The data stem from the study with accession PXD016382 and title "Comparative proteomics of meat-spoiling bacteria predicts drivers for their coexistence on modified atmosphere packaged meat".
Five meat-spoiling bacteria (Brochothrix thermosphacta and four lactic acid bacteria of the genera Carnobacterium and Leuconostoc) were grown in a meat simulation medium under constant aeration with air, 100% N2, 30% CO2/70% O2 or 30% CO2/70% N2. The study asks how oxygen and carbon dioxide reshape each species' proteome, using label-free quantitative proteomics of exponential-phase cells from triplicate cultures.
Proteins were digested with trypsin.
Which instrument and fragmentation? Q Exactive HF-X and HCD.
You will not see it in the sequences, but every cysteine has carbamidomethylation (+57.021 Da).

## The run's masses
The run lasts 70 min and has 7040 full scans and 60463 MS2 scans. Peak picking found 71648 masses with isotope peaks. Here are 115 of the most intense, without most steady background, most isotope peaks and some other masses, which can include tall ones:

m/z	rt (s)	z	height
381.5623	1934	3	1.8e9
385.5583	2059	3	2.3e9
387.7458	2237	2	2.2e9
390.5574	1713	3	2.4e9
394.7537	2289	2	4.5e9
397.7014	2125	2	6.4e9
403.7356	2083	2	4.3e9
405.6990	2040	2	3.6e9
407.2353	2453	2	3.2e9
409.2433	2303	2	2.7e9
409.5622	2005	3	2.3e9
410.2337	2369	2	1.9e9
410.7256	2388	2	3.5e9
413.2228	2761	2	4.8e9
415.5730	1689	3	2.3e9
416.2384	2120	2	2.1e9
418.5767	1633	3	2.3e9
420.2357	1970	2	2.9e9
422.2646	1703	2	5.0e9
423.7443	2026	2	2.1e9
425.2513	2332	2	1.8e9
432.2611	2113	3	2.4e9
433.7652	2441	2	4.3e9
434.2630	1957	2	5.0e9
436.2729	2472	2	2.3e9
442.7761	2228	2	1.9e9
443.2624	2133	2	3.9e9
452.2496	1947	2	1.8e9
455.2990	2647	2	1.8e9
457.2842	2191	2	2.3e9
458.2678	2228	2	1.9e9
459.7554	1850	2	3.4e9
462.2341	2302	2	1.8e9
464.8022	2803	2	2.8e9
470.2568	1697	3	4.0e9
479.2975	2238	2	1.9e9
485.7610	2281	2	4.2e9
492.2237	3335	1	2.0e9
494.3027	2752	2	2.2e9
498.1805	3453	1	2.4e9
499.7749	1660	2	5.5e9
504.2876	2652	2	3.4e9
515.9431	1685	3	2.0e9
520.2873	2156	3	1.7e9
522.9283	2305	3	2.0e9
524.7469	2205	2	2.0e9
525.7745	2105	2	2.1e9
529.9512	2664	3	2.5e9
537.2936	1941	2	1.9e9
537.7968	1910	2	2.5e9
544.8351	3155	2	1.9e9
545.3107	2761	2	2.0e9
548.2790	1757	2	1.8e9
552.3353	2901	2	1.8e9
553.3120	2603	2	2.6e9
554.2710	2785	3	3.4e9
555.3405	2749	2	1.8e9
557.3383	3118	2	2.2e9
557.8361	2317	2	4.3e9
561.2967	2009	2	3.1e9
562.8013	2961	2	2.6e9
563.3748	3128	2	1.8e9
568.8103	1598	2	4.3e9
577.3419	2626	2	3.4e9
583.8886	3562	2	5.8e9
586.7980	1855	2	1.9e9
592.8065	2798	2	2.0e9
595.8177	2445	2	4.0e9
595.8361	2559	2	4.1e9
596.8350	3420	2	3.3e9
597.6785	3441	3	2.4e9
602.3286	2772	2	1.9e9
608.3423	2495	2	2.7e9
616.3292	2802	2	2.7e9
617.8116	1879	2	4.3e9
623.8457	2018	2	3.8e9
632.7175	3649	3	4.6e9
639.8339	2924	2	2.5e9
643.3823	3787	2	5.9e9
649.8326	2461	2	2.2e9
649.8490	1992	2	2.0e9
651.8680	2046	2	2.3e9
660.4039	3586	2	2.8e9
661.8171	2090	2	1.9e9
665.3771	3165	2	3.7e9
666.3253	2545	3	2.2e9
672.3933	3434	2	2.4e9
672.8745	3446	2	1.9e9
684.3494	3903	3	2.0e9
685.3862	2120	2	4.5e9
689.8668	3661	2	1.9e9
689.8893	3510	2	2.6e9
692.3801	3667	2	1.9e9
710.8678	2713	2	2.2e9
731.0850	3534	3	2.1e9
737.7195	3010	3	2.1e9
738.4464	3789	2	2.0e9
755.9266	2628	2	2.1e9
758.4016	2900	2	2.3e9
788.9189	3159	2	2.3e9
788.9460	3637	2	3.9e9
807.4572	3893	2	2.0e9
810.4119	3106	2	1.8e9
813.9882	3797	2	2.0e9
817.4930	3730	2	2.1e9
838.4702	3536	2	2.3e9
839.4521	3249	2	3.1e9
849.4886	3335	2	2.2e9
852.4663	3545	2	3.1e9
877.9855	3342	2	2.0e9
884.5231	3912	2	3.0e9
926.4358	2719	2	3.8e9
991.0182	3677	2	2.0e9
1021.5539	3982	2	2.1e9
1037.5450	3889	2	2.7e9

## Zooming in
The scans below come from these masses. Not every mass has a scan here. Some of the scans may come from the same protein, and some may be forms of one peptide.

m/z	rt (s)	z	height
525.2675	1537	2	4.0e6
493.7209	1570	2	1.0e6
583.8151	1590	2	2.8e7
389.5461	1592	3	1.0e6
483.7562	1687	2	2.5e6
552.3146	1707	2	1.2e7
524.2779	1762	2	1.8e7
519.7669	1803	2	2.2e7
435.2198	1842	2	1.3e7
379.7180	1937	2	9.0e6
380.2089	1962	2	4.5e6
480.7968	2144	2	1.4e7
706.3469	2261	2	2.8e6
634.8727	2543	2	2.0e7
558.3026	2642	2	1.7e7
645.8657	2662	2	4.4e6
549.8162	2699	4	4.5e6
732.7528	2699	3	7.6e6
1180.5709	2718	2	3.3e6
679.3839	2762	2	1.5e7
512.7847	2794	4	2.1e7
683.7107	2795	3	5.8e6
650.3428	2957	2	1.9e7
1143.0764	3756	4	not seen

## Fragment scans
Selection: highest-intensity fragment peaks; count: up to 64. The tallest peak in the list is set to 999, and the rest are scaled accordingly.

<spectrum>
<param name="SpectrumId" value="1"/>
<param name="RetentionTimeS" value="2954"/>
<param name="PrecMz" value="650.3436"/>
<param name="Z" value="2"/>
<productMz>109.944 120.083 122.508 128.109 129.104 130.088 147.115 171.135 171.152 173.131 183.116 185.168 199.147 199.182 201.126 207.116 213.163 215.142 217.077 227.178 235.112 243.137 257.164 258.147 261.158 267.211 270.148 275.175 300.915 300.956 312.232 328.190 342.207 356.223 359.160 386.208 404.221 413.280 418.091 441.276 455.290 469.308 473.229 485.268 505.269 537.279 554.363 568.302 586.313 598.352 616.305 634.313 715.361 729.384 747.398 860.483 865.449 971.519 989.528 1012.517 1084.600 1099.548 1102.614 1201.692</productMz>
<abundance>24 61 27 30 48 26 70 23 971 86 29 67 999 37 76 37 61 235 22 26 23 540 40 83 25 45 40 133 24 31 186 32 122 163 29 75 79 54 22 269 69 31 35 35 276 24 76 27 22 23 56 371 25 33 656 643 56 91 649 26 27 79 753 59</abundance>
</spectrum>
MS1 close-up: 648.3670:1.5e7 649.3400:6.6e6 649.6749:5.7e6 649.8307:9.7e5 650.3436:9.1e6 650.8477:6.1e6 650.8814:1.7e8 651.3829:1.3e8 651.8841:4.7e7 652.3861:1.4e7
Annotation:
m/z 173.131: a2
m/z 1099.548: y9
m/z 201.126: b2
m/z 147.115: y1
m/z 120.083: F immonium
m/z 865.449: y7
m/z 129.104: y1-H2O
m/z 270.148: b3-H2O
m/z 183.116: b2-H2O
m/z 1012.517: y8
m/z 130.088: y1-NH3
m/z 261.158: y2
m/z 537.279: y4
Top hit: VTSFSLQEFNK 0.90
Protein: ABC transporter ATP-binding protein (CNY62_03795, A0A1D2LNX3)
Apparently also in the isolation window: VVIEIIETEQK/2 at m/z 650.88, with b2 199.147, y2 275.175, b3 312.232, y3 404.221, b4 441.276, y4 505.269, b5 554.363, y5 634.313, y6 747.398, y7 860.483, y8 989.528, y9 1102.614

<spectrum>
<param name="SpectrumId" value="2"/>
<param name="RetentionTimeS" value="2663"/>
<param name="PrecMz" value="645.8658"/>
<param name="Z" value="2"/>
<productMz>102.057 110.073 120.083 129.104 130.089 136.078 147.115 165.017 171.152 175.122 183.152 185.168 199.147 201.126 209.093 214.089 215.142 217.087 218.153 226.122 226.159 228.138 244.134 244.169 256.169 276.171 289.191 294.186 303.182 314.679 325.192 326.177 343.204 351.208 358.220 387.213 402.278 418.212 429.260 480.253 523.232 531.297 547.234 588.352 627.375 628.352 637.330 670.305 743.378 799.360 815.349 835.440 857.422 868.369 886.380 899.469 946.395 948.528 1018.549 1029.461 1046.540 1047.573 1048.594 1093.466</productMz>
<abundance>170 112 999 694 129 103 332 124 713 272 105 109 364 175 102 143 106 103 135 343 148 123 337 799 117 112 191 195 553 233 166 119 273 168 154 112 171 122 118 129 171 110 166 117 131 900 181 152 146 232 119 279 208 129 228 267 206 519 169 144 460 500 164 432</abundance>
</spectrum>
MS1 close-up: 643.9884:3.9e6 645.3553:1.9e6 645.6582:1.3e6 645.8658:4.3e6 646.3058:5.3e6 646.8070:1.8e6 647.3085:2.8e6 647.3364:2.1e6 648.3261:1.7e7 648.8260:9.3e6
Annotation:
m/z 120.083: F immonium
m/z 129.104: y1-H2O
m/z 948.528: y8
m/z 226.122: b2-H2O
m/z 244.134: b2
m/z 147.115: y1
m/z 835.440: y7
m/z 343.204: b3
m/z 294.186: y2
m/z 102.057: E immonium
m/z 351.208: y3
m/z 325.192: b3-H2O
m/z 480.253: y4
m/z 130.089: y1-NH3
m/z 326.177: b3-NH3
m/z 588.352: y10^2
Top hit: DKVLNQIEGFK 0.99
Protein: AcrB/AcrD/AcrF family protein (CNY62_07945, A0A1D2LEQ3)

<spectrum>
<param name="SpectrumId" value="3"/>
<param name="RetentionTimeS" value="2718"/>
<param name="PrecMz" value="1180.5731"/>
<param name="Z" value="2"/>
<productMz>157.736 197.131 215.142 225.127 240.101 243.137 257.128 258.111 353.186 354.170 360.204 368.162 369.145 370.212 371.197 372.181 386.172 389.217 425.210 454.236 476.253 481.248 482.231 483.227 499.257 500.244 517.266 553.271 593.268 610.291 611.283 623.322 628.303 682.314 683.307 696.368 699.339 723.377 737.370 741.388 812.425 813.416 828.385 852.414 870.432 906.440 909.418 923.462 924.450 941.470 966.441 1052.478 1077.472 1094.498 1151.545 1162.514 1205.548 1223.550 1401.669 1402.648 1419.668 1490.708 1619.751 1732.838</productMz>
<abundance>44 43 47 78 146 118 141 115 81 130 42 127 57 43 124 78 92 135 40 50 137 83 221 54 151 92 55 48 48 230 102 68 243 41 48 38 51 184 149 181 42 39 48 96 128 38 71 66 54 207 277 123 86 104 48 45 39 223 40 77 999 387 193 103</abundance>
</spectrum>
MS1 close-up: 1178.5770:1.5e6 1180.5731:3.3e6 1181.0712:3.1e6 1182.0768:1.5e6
Annotation:
m/z 1419.668: y14
m/z 1490.708: y15
m/z 966.441: y10
m/z 628.303: b5
m/z 610.291: b5-H2O
m/z 1223.550: y12
m/z 482.231: b4-H2O
m/z 941.470: b8
m/z 1619.751: y16
m/z 723.377: b6-H2O
m/z 741.388: b6
m/z 499.257: int LEQQ
m/z 737.370: y7
m/z 240.101: int EQ-H2O
m/z 257.128: int QQ
m/z 476.253: y5
m/z 389.217: y4
m/z 354.170: b3-H2O
m/z 870.432: b7
m/z 368.162: int EQQ-H2O
m/z 371.197: int LEQ
m/z 243.137: b2
m/z 258.111: int EQ
m/z 1094.498: y11
m/z 1732.838: y17
m/z 852.414: b7-H2O
m/z 386.172: int EQQ
m/z 500.244: b4
m/z 1077.472: y11-NH3
m/z 353.186: int LEQ-H2O
m/z 372.181: b3
m/z 225.127: b2-H2O
m/z 1402.648: y14-NH3
m/z 909.418: y9
m/z 623.322: y6
m/z 923.462: b8-H2O
m/z 924.450: b8-NH3
m/z 454.236: int PVEQ
m/z 215.142: a2
m/z 197.131: int PV
m/z 370.212: int QQL
m/z 1401.669: y14-H2O
Top hit: ELEQQLEAPVEQGGDNFSGGQK 0.99
Protein: ABC transporter ATP-binding protein (CNY62_03795, A0A1D2LNX3)

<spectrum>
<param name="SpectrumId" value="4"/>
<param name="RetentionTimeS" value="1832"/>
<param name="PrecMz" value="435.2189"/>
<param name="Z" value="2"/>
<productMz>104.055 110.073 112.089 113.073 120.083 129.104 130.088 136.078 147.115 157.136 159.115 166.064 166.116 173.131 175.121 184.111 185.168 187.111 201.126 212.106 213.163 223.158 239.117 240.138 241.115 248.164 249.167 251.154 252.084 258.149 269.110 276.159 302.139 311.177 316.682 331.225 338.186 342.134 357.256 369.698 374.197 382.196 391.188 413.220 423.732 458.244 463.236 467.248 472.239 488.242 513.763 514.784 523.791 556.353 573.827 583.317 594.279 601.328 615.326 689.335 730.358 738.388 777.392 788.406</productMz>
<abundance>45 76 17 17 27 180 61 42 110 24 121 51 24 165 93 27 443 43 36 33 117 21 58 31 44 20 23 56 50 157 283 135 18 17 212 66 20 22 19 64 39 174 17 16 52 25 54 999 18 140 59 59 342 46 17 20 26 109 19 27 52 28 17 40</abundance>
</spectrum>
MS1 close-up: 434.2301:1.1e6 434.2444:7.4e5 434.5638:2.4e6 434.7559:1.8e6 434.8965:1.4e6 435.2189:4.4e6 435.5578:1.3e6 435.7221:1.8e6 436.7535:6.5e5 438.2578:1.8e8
Annotation:
m/z 269.110: b2
m/z 129.104: y1-H2O
m/z 382.196: b3
m/z 258.149: y2-H2O
m/z 488.242: y4
m/z 276.159: y2
m/z 147.115: y1
m/z 601.328: y5
m/z 110.073: H immonium
m/z 369.698: y6^2
m/z 130.088: y1-NH3
m/z 463.236: int HLPD
m/z 104.055: M immonium
m/z 241.115: a2
m/z 738.388: y6
m/z 594.279: b5
m/z 342.134: int PDE
m/z 583.317: y5-H2O
m/z 391.188: y3
Top hit: MHLPDEK 0.99
Protein: AcrB/AcrD/AcrF family protein (CNY62_07945, A0A1D2LEQ3)

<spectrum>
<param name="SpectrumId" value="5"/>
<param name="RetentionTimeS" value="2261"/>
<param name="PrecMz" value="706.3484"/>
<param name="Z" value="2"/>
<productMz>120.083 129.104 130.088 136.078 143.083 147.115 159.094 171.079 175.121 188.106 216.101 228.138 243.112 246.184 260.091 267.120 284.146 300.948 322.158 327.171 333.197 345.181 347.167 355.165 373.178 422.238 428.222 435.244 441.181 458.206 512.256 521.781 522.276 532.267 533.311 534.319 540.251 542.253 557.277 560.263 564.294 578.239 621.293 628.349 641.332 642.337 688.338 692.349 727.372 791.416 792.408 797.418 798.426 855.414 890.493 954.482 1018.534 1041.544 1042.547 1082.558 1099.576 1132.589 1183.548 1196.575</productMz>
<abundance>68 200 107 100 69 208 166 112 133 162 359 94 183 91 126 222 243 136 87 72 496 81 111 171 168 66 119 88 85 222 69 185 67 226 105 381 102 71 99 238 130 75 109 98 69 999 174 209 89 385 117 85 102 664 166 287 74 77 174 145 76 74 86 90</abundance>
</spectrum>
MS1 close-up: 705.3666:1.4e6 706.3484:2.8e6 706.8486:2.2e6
Annotation:
m/z 855.414: y6
m/z 791.416: y6-CH4SO
m/z 216.101: b2
m/z 954.482: y7
m/z 458.206: b4
m/z 692.349: y5
m/z 188.106: a2
m/z 175.121: y1
m/z 564.294: y4
m/z 540.251: b5-NH3
m/z 136.078: Y immonium
m/z 557.277: b5
m/z 628.349: y5-CH4SO
m/z 435.244: y3
m/z 322.158: y2
m/z 441.181: b4-NH3
m/z 1132.589: y9-CH4SO
Top hit: NTNQVYQEIM[Oxidation]R 0.99
Protein: ABC transporter ATP-binding protein (CNY62_03795, A0A1D2LNX3)

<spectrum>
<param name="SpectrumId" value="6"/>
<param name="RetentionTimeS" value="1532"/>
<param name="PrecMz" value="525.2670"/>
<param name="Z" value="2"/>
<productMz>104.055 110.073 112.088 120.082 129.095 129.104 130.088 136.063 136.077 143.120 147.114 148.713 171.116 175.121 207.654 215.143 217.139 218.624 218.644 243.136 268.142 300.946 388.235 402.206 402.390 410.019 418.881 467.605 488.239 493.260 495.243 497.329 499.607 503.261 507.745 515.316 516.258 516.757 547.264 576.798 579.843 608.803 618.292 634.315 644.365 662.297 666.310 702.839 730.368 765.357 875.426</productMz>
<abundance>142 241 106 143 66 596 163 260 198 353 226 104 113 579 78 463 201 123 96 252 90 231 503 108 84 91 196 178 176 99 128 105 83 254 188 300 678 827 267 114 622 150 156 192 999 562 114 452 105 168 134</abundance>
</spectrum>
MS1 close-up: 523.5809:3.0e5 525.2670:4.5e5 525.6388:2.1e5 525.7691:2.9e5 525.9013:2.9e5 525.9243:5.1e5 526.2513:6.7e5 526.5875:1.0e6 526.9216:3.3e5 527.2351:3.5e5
Annotation:
m/z 516.757: p-NH3^2
m/z 516.258: p-H2O^2
m/z 175.121: y1
m/z 662.297: b5
m/z 388.235: y3
m/z 547.264: b4
m/z 503.261: y4
m/z 765.357: y6
m/z 618.292: y5
m/z 120.082: F immonium
m/z 112.088: R-NH3 immonium
m/z 268.142: b2-NH3
Top hit: QRFDDVNR 0.99
Protein: ABC transporter ATP-binding protein (CNY62_03795, A0A1D2LNX3)

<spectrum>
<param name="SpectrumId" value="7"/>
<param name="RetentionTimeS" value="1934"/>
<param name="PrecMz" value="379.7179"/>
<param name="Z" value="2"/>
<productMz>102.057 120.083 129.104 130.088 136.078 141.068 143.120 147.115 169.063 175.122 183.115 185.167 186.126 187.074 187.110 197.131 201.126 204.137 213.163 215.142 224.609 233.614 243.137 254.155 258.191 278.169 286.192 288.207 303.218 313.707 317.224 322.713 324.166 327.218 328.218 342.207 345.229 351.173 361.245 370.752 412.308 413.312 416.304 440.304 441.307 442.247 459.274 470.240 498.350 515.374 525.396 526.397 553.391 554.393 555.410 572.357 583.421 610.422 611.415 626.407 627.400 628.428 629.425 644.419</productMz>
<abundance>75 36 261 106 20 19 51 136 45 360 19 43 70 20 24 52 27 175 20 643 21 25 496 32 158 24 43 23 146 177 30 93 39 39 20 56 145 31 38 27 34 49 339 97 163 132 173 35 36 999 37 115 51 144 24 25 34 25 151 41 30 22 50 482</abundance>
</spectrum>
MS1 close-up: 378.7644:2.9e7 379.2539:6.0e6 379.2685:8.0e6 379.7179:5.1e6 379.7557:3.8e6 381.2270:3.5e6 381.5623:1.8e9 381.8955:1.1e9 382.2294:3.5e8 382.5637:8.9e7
Annotation:
m/z 175.122: y1
m/z 459.274: y4
m/z 345.229: y3
m/z 442.247: y4-NH3
m/z 102.057: a1
m/z 169.063: b2-H2O
m/z 327.218: y3-H2O
m/z 572.357: y5
m/z 278.169: y5-NH3^2
m/z 288.207: y2
m/z 187.074: b2
Top hit: EGLNGIR 0.90
Protein: ABC transporter ATP-binding protein (CNY62_03795, A0A1D2LNX3)

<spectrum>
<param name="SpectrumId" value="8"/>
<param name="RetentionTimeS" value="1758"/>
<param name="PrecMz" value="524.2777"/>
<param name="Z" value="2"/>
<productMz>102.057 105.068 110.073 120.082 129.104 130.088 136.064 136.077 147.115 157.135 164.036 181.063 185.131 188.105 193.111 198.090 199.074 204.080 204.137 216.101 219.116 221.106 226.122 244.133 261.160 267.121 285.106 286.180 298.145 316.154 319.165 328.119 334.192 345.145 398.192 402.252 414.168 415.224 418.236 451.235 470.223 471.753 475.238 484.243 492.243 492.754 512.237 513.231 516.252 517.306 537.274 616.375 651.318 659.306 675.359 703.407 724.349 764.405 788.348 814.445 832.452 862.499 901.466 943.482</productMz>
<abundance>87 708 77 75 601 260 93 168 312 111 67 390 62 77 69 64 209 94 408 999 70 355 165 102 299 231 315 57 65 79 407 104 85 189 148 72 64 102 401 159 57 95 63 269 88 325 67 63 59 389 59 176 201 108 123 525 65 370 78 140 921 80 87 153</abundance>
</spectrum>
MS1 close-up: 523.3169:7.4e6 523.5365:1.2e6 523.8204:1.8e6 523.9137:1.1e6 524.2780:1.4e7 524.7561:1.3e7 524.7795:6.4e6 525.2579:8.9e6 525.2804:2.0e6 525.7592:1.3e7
Annotation:
m/z 216.101: b2
m/z 832.452: y8
m/z 129.104: y1-H2O
m/z 703.407: y7
m/z 204.137: y2
m/z 319.165: y3
m/z 418.236: y4
m/z 517.306: y5
m/z 147.115: y1
m/z 130.088: y1-NH3
m/z 199.074: b2-NH3
m/z 345.145: b3
m/z 616.375: y6
m/z 943.482: y9-NH3
m/z 814.445: y8-H2O
m/z 328.119: b3-NH3
m/z 415.224: int ESVV
m/z 471.753: y9-H2O^2
m/z 102.057: E immonium
m/z 316.154: int ESV
m/z 188.105: a2
m/z 298.145: int ESV-H2O
m/z 414.168: b4-H2O
m/z 198.090: b2-H2O
m/z 286.180: int SVV
Top hit: SQESVVVDGK 0.99
Protein: AcrB/AcrD/AcrF family protein (CNY62_07945, A0A1D2LEQ3)
Apparently also in the isolation window: M[Oxidation]HLNFENK/2 at m/z 524.76, with y2 261.160, b2 285.106, b3 398.192, b4 512.237, y4 537.274, y5 651.318, b5 659.306, y6 764.405, b6 788.348, y7 901.466

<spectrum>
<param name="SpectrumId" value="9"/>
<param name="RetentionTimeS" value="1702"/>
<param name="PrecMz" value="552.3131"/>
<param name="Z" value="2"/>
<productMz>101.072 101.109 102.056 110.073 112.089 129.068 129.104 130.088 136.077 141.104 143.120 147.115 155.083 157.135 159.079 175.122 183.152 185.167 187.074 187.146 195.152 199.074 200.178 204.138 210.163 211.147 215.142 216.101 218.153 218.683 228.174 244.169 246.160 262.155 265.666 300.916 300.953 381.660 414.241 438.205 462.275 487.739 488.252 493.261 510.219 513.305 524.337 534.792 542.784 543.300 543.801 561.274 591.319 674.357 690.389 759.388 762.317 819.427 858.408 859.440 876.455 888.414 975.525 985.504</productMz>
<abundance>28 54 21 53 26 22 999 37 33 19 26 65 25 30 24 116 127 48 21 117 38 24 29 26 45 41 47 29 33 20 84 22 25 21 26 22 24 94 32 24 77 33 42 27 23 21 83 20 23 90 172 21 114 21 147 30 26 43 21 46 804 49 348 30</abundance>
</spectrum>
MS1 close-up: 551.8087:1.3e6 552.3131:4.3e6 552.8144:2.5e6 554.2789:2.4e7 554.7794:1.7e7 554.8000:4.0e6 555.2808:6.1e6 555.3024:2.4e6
Annotation:
m/z 876.455: y8
m/z 975.525: y9
m/z 543.801: p-NH3^2
m/z 690.389: y6
m/z 175.122: y1
m/z 591.319: y5
m/z 228.174: b2
m/z 462.275: y4
m/z 101.109: a1
m/z 210.163: b2-H2O
m/z 819.427: y7
m/z 211.147: b2-NH3
m/z 414.241: b4
m/z 200.178: a2
m/z 112.089: R-NH3 immonium
m/z 159.079: int GE-CO
m/z 102.056: E immonium
m/z 262.155: y2
m/z 187.074: int GE
m/z 513.305: b5
Top hit: KVGEVESISR 0.99
Protein: AcrB/AcrD/AcrF family protein (CNY62_07945, A0A1D2LEQ3)

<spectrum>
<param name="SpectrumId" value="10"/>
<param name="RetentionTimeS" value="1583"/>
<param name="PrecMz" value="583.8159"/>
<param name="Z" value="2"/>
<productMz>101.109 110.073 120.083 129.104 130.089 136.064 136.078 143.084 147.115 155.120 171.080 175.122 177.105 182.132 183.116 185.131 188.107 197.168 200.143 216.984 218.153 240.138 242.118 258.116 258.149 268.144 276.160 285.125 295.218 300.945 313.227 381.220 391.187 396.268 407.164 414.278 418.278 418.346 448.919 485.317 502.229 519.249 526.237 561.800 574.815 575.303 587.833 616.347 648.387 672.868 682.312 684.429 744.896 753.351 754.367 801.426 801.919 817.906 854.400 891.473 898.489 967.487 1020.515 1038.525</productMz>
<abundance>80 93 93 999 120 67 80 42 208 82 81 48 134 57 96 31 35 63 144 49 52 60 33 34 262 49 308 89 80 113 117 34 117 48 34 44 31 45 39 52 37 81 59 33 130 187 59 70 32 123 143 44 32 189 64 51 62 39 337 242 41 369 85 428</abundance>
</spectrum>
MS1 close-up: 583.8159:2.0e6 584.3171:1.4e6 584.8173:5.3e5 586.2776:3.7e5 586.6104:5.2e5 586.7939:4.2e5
Annotation:
m/z 129.104: y1-H2O
m/z 1038.525: y9
m/z 967.487: y8
m/z 854.400: y7
m/z 276.160: y2
m/z 258.149: y2-H2O
m/z 891.473: b8
m/z 147.115: y1
m/z 753.351: y6
m/z 575.303: p-NH3^2
m/z 200.143: b2
m/z 682.312: y5
m/z 574.815: p-H2O^2
m/z 130.089: y1-NH3
m/z 313.227: b3
m/z 391.187: y3
m/z 183.116: b2-NH3
m/z 1020.515: b9
m/z 519.249: y4
m/z 101.109: a1
m/z 136.078: Y immonium
m/z 295.218: b3-H2O
m/z 182.132: b2-H2O
m/z 485.317: b5
m/z 396.268: b4-H2O
m/z 414.278: b4
m/z 407.164: int YQD
m/z 648.387: b6
m/z 185.131: int AL
Top hit: KALTAYQDEK 0.99
Protein: ABC transporter ATP-binding protein (CNY62_03795, A0A1D2LNX3)

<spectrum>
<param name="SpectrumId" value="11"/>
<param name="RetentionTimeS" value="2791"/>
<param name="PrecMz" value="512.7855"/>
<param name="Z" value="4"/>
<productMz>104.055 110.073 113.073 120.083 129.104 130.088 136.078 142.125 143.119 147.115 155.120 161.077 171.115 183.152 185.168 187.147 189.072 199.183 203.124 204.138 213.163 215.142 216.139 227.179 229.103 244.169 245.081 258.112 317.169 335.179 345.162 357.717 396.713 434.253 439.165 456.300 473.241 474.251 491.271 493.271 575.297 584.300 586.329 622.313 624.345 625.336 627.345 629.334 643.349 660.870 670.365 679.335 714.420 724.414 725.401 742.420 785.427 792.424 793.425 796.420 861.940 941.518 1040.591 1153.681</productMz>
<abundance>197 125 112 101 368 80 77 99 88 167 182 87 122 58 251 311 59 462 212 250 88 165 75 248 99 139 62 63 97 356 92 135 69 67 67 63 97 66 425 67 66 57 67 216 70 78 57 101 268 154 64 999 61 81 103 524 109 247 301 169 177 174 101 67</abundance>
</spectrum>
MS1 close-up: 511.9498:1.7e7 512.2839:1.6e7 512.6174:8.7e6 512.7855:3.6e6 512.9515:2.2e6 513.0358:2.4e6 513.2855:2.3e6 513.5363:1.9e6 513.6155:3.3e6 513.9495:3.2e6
Annotation:
m/z 199.183: a2
m/z 129.104: y1-H2O
m/z 227.179: b2
m/z 104.055: M immonium
m/z 861.940: y16^2
m/z 941.518: y9
m/z 796.420: y15^2
m/z 147.115: y1
m/z 110.073: H immonium
m/z 785.427: y7
m/z 1040.591: y10
m/z 130.088: y1-NH3
m/z 1153.681: y11
m/z 439.165: int DEGH
Top hit: ILVMDEGHLVGVGTHETLK 0.90
Protein: ABC transporter ATP-binding protein (CNY62_03795, A0A1D2LNX3)

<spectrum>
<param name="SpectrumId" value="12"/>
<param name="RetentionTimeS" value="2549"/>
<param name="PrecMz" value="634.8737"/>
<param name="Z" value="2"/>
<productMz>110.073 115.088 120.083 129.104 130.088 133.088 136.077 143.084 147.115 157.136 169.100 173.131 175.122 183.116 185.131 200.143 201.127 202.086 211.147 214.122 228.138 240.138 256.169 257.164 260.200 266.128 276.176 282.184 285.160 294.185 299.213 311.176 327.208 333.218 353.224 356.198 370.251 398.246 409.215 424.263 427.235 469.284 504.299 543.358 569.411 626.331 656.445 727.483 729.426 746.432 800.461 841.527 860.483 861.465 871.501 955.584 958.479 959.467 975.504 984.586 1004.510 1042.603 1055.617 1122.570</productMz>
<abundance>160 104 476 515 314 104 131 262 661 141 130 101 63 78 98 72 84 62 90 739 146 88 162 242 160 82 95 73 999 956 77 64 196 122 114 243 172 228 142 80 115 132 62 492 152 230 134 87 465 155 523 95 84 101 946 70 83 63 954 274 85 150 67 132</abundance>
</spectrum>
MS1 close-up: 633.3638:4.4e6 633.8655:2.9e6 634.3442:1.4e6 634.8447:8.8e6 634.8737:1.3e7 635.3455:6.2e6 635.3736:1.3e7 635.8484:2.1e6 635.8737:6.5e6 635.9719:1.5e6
Annotation:
m/z 285.160: b4
m/z 871.501: y9
m/z 214.122: b3
m/z 147.115: y1
m/z 800.461: y8
m/z 129.104: y1-H2O
m/z 543.358: y5
m/z 729.426: y7
m/z 130.088: y1-NH3
m/z 984.586: y10
m/z 143.084: b2
m/z 257.164: a4
m/z 398.246: b5
m/z 327.208: int AAAI
m/z 370.251: a5
m/z 256.169: int AAI
m/z 157.136: int AI-CO
m/z 469.284: b6
m/z 333.218: y3
m/z 115.088: a2
m/z 173.131: int LS-CO
m/z 185.131: int AI
m/z 211.147: int PL
m/z 201.127: int LS
m/z 183.116: int LS-H2O
m/z 1055.617: y11
Top hit: AAAAIAAGEPLSVK 0.99
Protein: AcrB/AcrD/AcrF family protein (CNY62_07945, A0A1D2LEQ3)

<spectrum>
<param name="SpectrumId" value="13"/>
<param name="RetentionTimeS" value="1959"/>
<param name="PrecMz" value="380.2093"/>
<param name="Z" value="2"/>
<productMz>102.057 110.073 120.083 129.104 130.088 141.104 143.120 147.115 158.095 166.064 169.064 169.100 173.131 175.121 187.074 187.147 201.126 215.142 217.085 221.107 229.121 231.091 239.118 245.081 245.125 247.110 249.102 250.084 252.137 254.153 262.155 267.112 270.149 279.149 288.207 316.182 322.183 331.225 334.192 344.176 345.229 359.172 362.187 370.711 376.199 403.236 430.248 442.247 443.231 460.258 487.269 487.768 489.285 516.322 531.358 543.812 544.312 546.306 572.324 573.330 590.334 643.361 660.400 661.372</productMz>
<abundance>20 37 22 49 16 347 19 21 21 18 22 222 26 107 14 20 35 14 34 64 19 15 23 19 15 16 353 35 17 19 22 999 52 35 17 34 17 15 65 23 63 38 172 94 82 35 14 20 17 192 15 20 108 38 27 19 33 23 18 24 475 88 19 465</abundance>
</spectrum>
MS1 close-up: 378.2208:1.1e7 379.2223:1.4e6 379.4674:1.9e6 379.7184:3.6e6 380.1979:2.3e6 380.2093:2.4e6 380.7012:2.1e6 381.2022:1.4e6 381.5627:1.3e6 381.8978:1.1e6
Compared with scan 7, this peptide measures about 0.98 Da heavier. Recurring here: that scan's b2, y1, y2 and y3. Moved by the same mass: that scan's y4 to 460.258.
Annotation:
m/z 460.258: y4
m/z 175.121: y1
m/z 345.229: y3
m/z 169.064: b2-H2O
m/z 158.095: y1-NH3
m/z 442.247: y4-H2O
m/z 102.057: a1
m/z 443.231: y4-NH3
m/z 288.207: y2
m/z 187.074: b2
Top hit: EGLN[Deamidated]GIR 0.85
Protein: ABC transporter ATP-binding protein (CNY62_03795, A0A1D2LNX3)

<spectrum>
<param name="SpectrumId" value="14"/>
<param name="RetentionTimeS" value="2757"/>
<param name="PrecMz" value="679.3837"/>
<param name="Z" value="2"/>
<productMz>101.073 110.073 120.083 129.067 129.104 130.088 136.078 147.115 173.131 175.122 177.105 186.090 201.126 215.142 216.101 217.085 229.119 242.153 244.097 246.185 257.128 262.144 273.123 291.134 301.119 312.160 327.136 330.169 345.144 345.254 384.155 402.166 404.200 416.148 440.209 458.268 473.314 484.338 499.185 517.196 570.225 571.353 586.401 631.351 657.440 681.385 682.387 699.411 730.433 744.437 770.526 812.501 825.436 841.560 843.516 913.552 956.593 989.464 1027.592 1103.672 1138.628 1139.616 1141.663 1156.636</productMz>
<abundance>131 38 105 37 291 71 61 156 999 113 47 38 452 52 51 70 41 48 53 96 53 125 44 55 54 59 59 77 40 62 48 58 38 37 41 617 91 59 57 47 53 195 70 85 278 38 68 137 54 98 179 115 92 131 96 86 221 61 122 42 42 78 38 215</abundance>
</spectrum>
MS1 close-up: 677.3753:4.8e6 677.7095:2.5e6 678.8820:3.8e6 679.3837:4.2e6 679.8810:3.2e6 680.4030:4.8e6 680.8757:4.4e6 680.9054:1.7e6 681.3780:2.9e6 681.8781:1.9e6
Annotation:
m/z 129.104: y1-H2O
m/z 657.440: y6
m/z 956.593: y9
m/z 770.526: y7
m/z 147.115: y1
m/z 841.560: y8
m/z 101.073: Q immonium
m/z 246.185: y2
m/z 473.314: y4
m/z 130.088: y1-NH3
m/z 217.085: b2
m/z 586.401: y5
m/z 345.254: y3
m/z 402.166: b4
m/z 499.185: b5-H2O
m/z 301.119: int N[Deamidated]GQ
m/z 570.225: b6-H2O
m/z 384.155: b4-H2O
m/z 517.196: b5
m/z 416.148: int N[Deamidated]GQD
Top hit: TN[Deamidated]GQDAIAIQVVK 0.95
Protein: AcrB/AcrD/AcrF family protein (CNY62_07945, A0A1D2LEQ3)
Apparently also in the isolation window: TVENTLQLPVDK/2 at m/z 678.87, with b2 201.126, y2 262.144, b3 330.169, y4 458.268, y5 571.353, y6 699.411, y7 812.501, y8 913.552, y9 1027.592, y10 1156.636

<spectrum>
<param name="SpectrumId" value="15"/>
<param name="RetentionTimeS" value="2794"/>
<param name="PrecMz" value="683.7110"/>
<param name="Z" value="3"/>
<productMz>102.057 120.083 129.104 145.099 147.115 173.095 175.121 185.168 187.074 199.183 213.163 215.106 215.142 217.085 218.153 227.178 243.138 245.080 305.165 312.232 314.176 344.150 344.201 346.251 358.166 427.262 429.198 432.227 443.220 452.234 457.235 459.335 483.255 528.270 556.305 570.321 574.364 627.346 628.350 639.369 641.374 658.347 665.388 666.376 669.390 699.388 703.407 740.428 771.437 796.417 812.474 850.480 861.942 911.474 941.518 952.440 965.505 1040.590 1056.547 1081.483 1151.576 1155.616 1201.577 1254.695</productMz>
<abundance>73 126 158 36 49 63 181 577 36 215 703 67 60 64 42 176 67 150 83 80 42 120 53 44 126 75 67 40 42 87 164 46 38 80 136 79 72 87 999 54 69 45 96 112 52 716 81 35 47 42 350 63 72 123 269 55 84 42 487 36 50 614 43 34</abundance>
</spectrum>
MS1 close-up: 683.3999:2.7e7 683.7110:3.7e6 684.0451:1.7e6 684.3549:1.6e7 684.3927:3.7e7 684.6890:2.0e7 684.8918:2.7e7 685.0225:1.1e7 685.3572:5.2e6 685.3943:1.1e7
Annotation:
m/z 941.518: y9
m/z 199.183: a2
m/z 227.178: b2
m/z 129.104: y1-H2O
m/z 911.474: y17^2
m/z 102.057: E immonium
m/z 861.942: y16^2
m/z 147.115: y1
m/z 796.417: y15^2
m/z 1040.590: y10
m/z 314.176: y5^2
Top hit: ILVMDEGHLVGVGTHETLK isolated at M+1 0.90
Protein: ABC transporter ATP-binding protein (CNY62_03795, A0A1D2LNX3)

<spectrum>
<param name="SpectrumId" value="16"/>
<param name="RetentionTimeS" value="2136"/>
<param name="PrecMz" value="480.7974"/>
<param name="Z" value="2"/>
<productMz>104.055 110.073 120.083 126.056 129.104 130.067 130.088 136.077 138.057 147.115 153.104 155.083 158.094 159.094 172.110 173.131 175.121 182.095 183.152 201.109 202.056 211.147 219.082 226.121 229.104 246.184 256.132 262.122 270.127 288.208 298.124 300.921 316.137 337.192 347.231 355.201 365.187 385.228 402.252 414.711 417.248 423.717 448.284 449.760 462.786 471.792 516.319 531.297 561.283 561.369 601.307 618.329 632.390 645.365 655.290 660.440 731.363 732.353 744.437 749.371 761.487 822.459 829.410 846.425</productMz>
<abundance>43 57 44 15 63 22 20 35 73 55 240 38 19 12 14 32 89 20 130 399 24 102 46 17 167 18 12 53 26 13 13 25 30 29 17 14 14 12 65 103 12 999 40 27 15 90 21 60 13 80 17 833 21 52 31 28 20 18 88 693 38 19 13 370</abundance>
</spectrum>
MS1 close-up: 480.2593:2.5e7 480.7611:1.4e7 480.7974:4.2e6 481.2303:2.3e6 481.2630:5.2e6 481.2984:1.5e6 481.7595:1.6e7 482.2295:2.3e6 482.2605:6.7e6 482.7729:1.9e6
Annotation:
m/z 471.792: p-H2O^2
m/z 561.369: y5
m/z 129.104: y1-H2O
m/z 147.115: y1
m/z 448.284: y4
m/z 761.487: y7
m/z 660.440: y6
m/z 130.088: y1-NH3
m/z 182.095: b2-H2O
m/z 246.184: y2
m/z 347.231: y3
m/z 172.110: a2
Top hit: QATVLTTVK 0.90
Protein: AcrB/AcrD/AcrF family protein (CNY62_07945, A0A1D2LEQ3)
Apparently also in the isolation window: IPMSENIR/2 at m/z 480.26, with y1 175.121, b2 211.147, y2 288.208, y3 402.252, y4 531.297, y5 618.329, y6 749.371, y7 846.425

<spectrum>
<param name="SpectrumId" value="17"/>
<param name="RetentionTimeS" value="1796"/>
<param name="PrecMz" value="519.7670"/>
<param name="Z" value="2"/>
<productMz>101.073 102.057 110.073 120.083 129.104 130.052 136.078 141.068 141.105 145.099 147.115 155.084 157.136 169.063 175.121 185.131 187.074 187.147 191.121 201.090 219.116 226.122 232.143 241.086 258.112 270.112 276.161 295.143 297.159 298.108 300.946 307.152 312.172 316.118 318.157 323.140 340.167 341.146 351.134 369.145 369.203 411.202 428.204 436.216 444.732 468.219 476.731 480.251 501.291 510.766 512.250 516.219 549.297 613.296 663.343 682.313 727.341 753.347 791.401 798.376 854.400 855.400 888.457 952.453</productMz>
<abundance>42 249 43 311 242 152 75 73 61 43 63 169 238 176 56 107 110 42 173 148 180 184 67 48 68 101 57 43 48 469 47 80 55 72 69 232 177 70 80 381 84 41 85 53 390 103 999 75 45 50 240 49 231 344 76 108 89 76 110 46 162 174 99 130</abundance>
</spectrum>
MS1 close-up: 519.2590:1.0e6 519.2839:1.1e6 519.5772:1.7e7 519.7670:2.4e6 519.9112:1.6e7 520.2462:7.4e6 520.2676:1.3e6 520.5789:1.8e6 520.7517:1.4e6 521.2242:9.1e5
Against scan 10, this peptide measures about 128.10 Da lighter. Recurring here: scan 10's y1, y2, y5, y6 and y7. Shifted by that mass: that scan's b3 to 185.131 (b2 here).
Annotation:
m/z 102.057: E immonium
m/z 129.104: y1-H2O
m/z 157.136: a2
m/z 854.400: y7
m/z 682.313: y5
m/z 185.131: b2
m/z 753.347: y6
m/z 136.078: Y immonium
m/z 147.115: y1
m/z 276.161: y2
m/z 510.766: p-H2O^2
m/z 101.073: Q immonium
Top hit: ALTAYQDEK 0.90
Protein: ABC transporter ATP-binding protein (CNY62_03795, A0A1D2LNX3)
Apparently also in the isolation window: EGEAFAPGANPM[Oxidation]HGR/3 at m/z 519.58, with y1 175.121, b2 187.074, y2 232.143, b3 316.118, y3 369.203, y5 613.296, y6 727.341, y7 798.376, y8 855.400, y9 952.453

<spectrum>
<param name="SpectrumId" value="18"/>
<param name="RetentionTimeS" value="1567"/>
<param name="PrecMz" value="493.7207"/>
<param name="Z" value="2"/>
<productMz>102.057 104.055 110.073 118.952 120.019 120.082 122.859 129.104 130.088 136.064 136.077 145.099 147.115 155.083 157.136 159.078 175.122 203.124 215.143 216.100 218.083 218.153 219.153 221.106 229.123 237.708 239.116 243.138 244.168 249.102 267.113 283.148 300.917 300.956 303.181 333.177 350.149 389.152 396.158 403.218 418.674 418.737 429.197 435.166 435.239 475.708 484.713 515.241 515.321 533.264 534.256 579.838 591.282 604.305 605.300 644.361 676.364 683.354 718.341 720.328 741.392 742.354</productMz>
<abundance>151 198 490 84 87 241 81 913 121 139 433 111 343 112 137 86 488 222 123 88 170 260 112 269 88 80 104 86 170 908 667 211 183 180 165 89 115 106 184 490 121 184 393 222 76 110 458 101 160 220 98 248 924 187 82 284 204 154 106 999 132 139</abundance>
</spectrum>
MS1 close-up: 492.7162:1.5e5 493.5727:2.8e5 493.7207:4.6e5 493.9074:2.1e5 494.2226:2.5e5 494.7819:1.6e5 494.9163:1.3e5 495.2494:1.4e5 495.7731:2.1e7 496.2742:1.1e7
Annotation:
m/z 720.328: y6
m/z 591.282: y5
m/z 249.102: b2-H2O
m/z 267.113: b2
m/z 403.218: y3
m/z 110.073: H immonium
m/z 175.122: y1
m/z 484.713: p-H2O^2
m/z 429.197: y7^2
m/z 435.166: b4-H2O
m/z 104.055: M immonium
m/z 396.158: b3
m/z 102.057: a1
m/z 239.116: a2
m/z 534.256: y4
Top hit: EHEGMPMR 0.99
Protein: AcrB/AcrD/AcrF family protein (CNY62_07945, A0A1D2LEQ3)

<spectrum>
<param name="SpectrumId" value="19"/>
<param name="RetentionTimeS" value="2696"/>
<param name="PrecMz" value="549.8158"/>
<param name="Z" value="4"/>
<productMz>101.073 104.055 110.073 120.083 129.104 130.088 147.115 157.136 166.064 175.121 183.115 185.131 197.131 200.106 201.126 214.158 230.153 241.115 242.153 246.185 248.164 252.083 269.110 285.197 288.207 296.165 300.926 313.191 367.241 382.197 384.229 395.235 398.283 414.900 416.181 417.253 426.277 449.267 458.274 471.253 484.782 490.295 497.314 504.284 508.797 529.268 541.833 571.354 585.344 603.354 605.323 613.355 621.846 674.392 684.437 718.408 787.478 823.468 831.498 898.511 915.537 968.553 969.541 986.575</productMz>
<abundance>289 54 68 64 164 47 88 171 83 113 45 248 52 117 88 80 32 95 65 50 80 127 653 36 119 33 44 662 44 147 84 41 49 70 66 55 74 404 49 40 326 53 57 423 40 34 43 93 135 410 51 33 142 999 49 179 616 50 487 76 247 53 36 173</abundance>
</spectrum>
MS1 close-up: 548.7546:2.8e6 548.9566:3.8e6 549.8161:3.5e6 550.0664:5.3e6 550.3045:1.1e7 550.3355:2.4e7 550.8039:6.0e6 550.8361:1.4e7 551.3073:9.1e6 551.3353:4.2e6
Annotation:
m/z 603.354: b16^3
m/z 449.267: y8-H2O^2
m/z 915.537: y8
m/z 621.846: y11^2
m/z 585.344: y5
m/z 175.121: y1
m/z 201.126: a2
m/z 898.511: y8-NH3
m/z 414.900: y11^3
m/z 823.468: b7-H2O
m/z 458.274: y8^2
m/z 471.253: b4
m/z 508.797: y9^2
Top hit: EVIEKLELPETTTKPVVDR 0.90
Protein: AcrB/AcrD/AcrF family protein (CNY62_07945, A0A1D2LEQ3)
Apparently also in the isolation window: IAQIAVSELR/2 at m/z 550.33, with b2 185.131, y2 288.207, b3 313.191, y3 417.253, b4 426.277, b5 497.314, y4 504.284, y6 674.392, y7 787.478, y9 986.575

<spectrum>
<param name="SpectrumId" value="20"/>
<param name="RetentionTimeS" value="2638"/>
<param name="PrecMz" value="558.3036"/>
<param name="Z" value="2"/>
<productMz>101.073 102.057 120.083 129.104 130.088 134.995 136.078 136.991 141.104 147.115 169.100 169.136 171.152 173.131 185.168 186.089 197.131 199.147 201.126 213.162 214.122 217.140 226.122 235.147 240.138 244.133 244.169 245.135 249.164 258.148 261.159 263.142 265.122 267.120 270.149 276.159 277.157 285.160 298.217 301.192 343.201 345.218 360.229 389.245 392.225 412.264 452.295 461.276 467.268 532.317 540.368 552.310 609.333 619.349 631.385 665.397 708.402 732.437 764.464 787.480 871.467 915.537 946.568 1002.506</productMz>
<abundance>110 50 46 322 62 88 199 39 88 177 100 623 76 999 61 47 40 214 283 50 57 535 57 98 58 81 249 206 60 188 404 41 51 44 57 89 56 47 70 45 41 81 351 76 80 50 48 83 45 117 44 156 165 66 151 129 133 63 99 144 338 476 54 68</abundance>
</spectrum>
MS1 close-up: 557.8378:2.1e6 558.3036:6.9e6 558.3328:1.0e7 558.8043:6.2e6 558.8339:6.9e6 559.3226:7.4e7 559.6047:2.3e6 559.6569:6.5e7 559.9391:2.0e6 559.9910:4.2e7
Annotation:
m/z 217.140: a2
m/z 871.467: y7
m/z 129.104: y1-H2O
m/z 244.169: y2
m/z 245.135: b2
m/z 136.078: Y immonium
m/z 147.115: y1
m/z 609.333: y5
m/z 708.402: y6
m/z 345.218: y3
m/z 1002.506: y8
m/z 130.088: y1-NH3
Top hit: LMYVTYTPK 0.99
Protein: AcrB/AcrD/AcrF family protein (CNY62_07945, A0A1D2LEQ3)

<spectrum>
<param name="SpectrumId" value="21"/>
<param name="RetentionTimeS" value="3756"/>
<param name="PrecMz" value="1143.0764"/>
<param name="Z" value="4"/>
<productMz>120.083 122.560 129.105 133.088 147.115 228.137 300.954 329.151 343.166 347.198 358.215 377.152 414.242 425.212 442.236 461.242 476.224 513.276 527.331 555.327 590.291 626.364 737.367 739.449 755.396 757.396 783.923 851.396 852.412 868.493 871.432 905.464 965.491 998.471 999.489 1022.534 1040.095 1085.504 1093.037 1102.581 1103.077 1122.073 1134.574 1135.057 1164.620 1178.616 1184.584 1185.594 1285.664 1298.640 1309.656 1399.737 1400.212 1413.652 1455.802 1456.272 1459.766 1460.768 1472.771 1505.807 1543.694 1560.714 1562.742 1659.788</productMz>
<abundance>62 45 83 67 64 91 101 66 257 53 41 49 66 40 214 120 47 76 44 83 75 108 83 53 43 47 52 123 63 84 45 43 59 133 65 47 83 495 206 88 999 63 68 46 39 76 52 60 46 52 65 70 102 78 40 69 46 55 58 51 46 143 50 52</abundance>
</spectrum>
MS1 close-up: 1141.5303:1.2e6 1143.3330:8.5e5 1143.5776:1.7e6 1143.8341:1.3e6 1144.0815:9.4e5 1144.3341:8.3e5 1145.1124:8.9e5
Annotation:
m/z 1085.504: y9
m/z 343.166: b3
m/z 442.236: b4
m/z 1560.714: y13
m/z 998.471: y8
m/z 851.396: y7
m/z 461.242: y4
m/z 626.364: b6
m/z 228.137: b2
m/z 868.493: b8
m/z 129.105: y1-H2O
m/z 555.327: b5
m/z 1413.652: y12
m/z 590.291: y5
m/z 329.151: int NDV
m/z 414.242: a4
m/z 147.115: y1
m/z 120.083: F immonium
m/z 1185.594: y10 isotope
m/z 1460.768: b13 isotope
m/z 347.198: y3
m/z 739.449: b7
m/z 1659.788: y14
m/z 1184.584: y10
m/z 377.152: int FDN
m/z 476.224: int VFDN
m/z 1459.766: b13
m/z 1543.694: y13-NH3
m/z 425.212: b4-NH3
Top hit: INDVLALEPEIHDPKQPQTTNSVEQLVFDNVSFNFENAEK 0.90
Protein: ABC transporter ATP-binding protein (CNY62_03795, A0A1D2LNX3)

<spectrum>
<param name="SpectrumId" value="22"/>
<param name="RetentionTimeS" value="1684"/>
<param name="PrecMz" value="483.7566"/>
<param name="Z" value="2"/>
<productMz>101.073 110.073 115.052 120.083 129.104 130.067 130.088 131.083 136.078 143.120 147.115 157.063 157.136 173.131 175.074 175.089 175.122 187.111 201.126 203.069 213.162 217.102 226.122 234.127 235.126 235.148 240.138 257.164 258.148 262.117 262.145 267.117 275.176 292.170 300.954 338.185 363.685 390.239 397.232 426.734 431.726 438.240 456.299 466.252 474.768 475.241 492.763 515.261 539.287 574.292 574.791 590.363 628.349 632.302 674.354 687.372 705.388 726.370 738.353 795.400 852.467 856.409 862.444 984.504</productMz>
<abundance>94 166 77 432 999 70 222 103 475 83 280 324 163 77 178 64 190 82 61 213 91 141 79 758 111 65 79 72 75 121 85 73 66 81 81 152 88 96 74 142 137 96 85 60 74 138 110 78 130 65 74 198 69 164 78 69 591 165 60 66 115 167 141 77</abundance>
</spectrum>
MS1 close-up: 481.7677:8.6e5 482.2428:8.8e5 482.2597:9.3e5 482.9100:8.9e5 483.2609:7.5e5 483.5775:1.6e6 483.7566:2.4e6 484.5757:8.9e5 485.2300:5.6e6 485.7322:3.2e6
Annotation:
m/z 129.104: y1-H2O
m/z 234.127: a2
m/z 705.388: y6
m/z 120.083: F immonium
m/z 147.115: y1
m/z 130.088: y1-NH3
m/z 590.363: y5
m/z 426.734: y7^2
m/z 475.241: p-NH3^2
m/z 262.117: b2
m/z 852.467: y7
m/z 390.239: y3
m/z 262.145: y2
m/z 687.372: y6-H2O
Top hit: NFDSIKDK 0.99
Protein: AcrB/AcrD/AcrF family protein (CNY62_07945, A0A1D2LEQ3)

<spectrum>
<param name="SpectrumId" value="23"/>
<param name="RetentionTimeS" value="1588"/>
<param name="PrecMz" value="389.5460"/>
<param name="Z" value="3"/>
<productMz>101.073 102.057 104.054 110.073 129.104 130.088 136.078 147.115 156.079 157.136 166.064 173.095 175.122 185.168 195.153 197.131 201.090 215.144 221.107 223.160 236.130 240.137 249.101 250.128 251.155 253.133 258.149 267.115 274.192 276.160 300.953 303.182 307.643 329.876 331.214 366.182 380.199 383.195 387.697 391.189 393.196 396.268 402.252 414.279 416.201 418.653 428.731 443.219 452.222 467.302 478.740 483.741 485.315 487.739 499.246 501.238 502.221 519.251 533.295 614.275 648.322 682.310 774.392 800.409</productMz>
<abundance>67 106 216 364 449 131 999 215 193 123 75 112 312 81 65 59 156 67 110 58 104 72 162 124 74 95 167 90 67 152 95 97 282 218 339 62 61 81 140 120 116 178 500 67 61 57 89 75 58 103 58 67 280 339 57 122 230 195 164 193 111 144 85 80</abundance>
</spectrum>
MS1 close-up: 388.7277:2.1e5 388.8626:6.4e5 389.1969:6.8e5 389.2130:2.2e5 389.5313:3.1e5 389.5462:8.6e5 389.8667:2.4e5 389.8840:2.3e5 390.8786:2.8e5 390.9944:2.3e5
Same neutral mass as scan 10, in a different charge state and at about the same time. The peaks in common include that scan's b4, b5, y1, y2, y3, y4 and y5.
Annotation:
m/z 136.078: Y immonium
m/z 129.104: y1-H2O
m/z 485.315: b5
m/z 502.221: y4-NH3
m/z 147.115: y1
m/z 519.251: y4
m/z 396.268: b4-H2O
m/z 258.149: y2-H2O
m/z 276.160: y2
m/z 682.310: y5
m/z 130.088: y1-NH3
m/z 501.238: y4-H2O
m/z 391.189: y3
m/z 102.057: E immonium
m/z 467.302: b5-H2O
m/z 101.073: Q immonium
m/z 414.279: b4
Top hit: KALTAYQDEK 0.99
Protein: ABC transporter ATP-binding protein (CNY62_03795, A0A1D2LNX3)
Apparently also in the isolation window: EHIHDMAGVR/3 at m/z 388.86, with y1 175.122, b2 267.115, y2 274.192, y3 331.214, b3 380.199, y4 402.252, y5 533.295, y6 648.322

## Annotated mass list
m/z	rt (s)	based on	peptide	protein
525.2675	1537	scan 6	QRFDDVNR	ABC transporter ATP-binding protein (A0A1D2LNX3)
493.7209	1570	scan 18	EHEGMPMR	AcrB/AcrD/AcrF family protein (A0A1D2LEQ3)
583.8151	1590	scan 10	KALTAYQDEK	ABC transporter ATP-binding protein (A0A1D2LNX3)
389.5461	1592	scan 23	KALTAYQDEK	ABC transporter ATP-binding protein (A0A1D2LNX3)
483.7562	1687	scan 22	NFDSIKDK	AcrB/AcrD/AcrF family protein (A0A1D2LEQ3)
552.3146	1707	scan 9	KVGEVESISR	AcrB/AcrD/AcrF family protein (A0A1D2LEQ3)
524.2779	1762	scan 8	SQESVVVDGK	AcrB/AcrD/AcrF family protein (A0A1D2LEQ3)
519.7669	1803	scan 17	ALTAYQDEK	ABC transporter ATP-binding protein (A0A1D2LNX3)
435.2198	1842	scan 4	MHLPDEK	AcrB/AcrD/AcrF family protein (A0A1D2LEQ3)
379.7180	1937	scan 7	EGLNGIR	ABC transporter ATP-binding protein (A0A1D2LNX3)
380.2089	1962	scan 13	EGLN[Deamidated]GIR	ABC transporter ATP-binding protein (A0A1D2LNX3)
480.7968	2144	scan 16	QATVLTTVK	AcrB/AcrD/AcrF family protein (A0A1D2LEQ3)
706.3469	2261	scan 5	NTNQVYQEIM[Oxidation]R	ABC transporter ATP-binding protein (A0A1D2LNX3)
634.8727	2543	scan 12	AAAAIAAGEPLSVK	AcrB/AcrD/AcrF family protein (A0A1D2LEQ3)
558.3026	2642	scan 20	LMYVTYTPK	AcrB/AcrD/AcrF family protein (A0A1D2LEQ3)
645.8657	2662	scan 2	DKVLNQIEGFK	AcrB/AcrD/AcrF family protein (A0A1D2LEQ3)
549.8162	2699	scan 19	EVIEKLELPETTTKPVVDR	AcrB/AcrD/AcrF family protein (A0A1D2LEQ3)
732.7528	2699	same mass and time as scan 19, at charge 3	EVIEKLELPETTTKPVVDR	AcrB/AcrD/AcrF family protein (A0A1D2LEQ3)
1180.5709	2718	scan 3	ELEQQLEAPVEQGGDNFSGGQK	ABC transporter ATP-binding protein (A0A1D2LNX3)
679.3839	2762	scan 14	TN[Deamidated]GQDAIAIQVVK	AcrB/AcrD/AcrF family protein (A0A1D2LEQ3)
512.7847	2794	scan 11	ILVMDEGHLVGVGTHETLK	ABC transporter ATP-binding protein (A0A1D2LNX3)
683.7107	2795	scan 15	ILVMDEGHLVGVGTHETLK isolated at M+1	ABC transporter ATP-binding protein (A0A1D2LNX3)
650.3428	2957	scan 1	VTSFSLQEFNK	ABC transporter ATP-binding protein (A0A1D2LNX3)
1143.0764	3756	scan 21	INDVLALEPEIHDPKQPQTTNSVEQLVFDNVSFNFENAEK	ABC transporter ATP-binding protein (A0A1D2LNX3)

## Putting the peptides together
- Scans 1, 3, 5, 6, 7, 10, 11, 13, 15, 17, 21 and 23: 9 peptides of ABC transporter ATP-binding protein (CNY62_03795, A0A1D2LNX3). These scans cover residues 96-106, 197-203, 216-223, 306-345, 453-474, 509-518 and 536-565 of its 574 residues.
- Scans 2, 4, 8, 9, 12, 14, 16, 18, 19, 20 and 22: 11 peptides of AcrB/AcrD/AcrF family protein (CNY62_07945, A0A1D2LEQ3). These scans cover residues 111-129, 223-232, 254-267, 276-298, 423-429, 570-578, 636-652, 741-749 and 940-947 of its 1028 residues.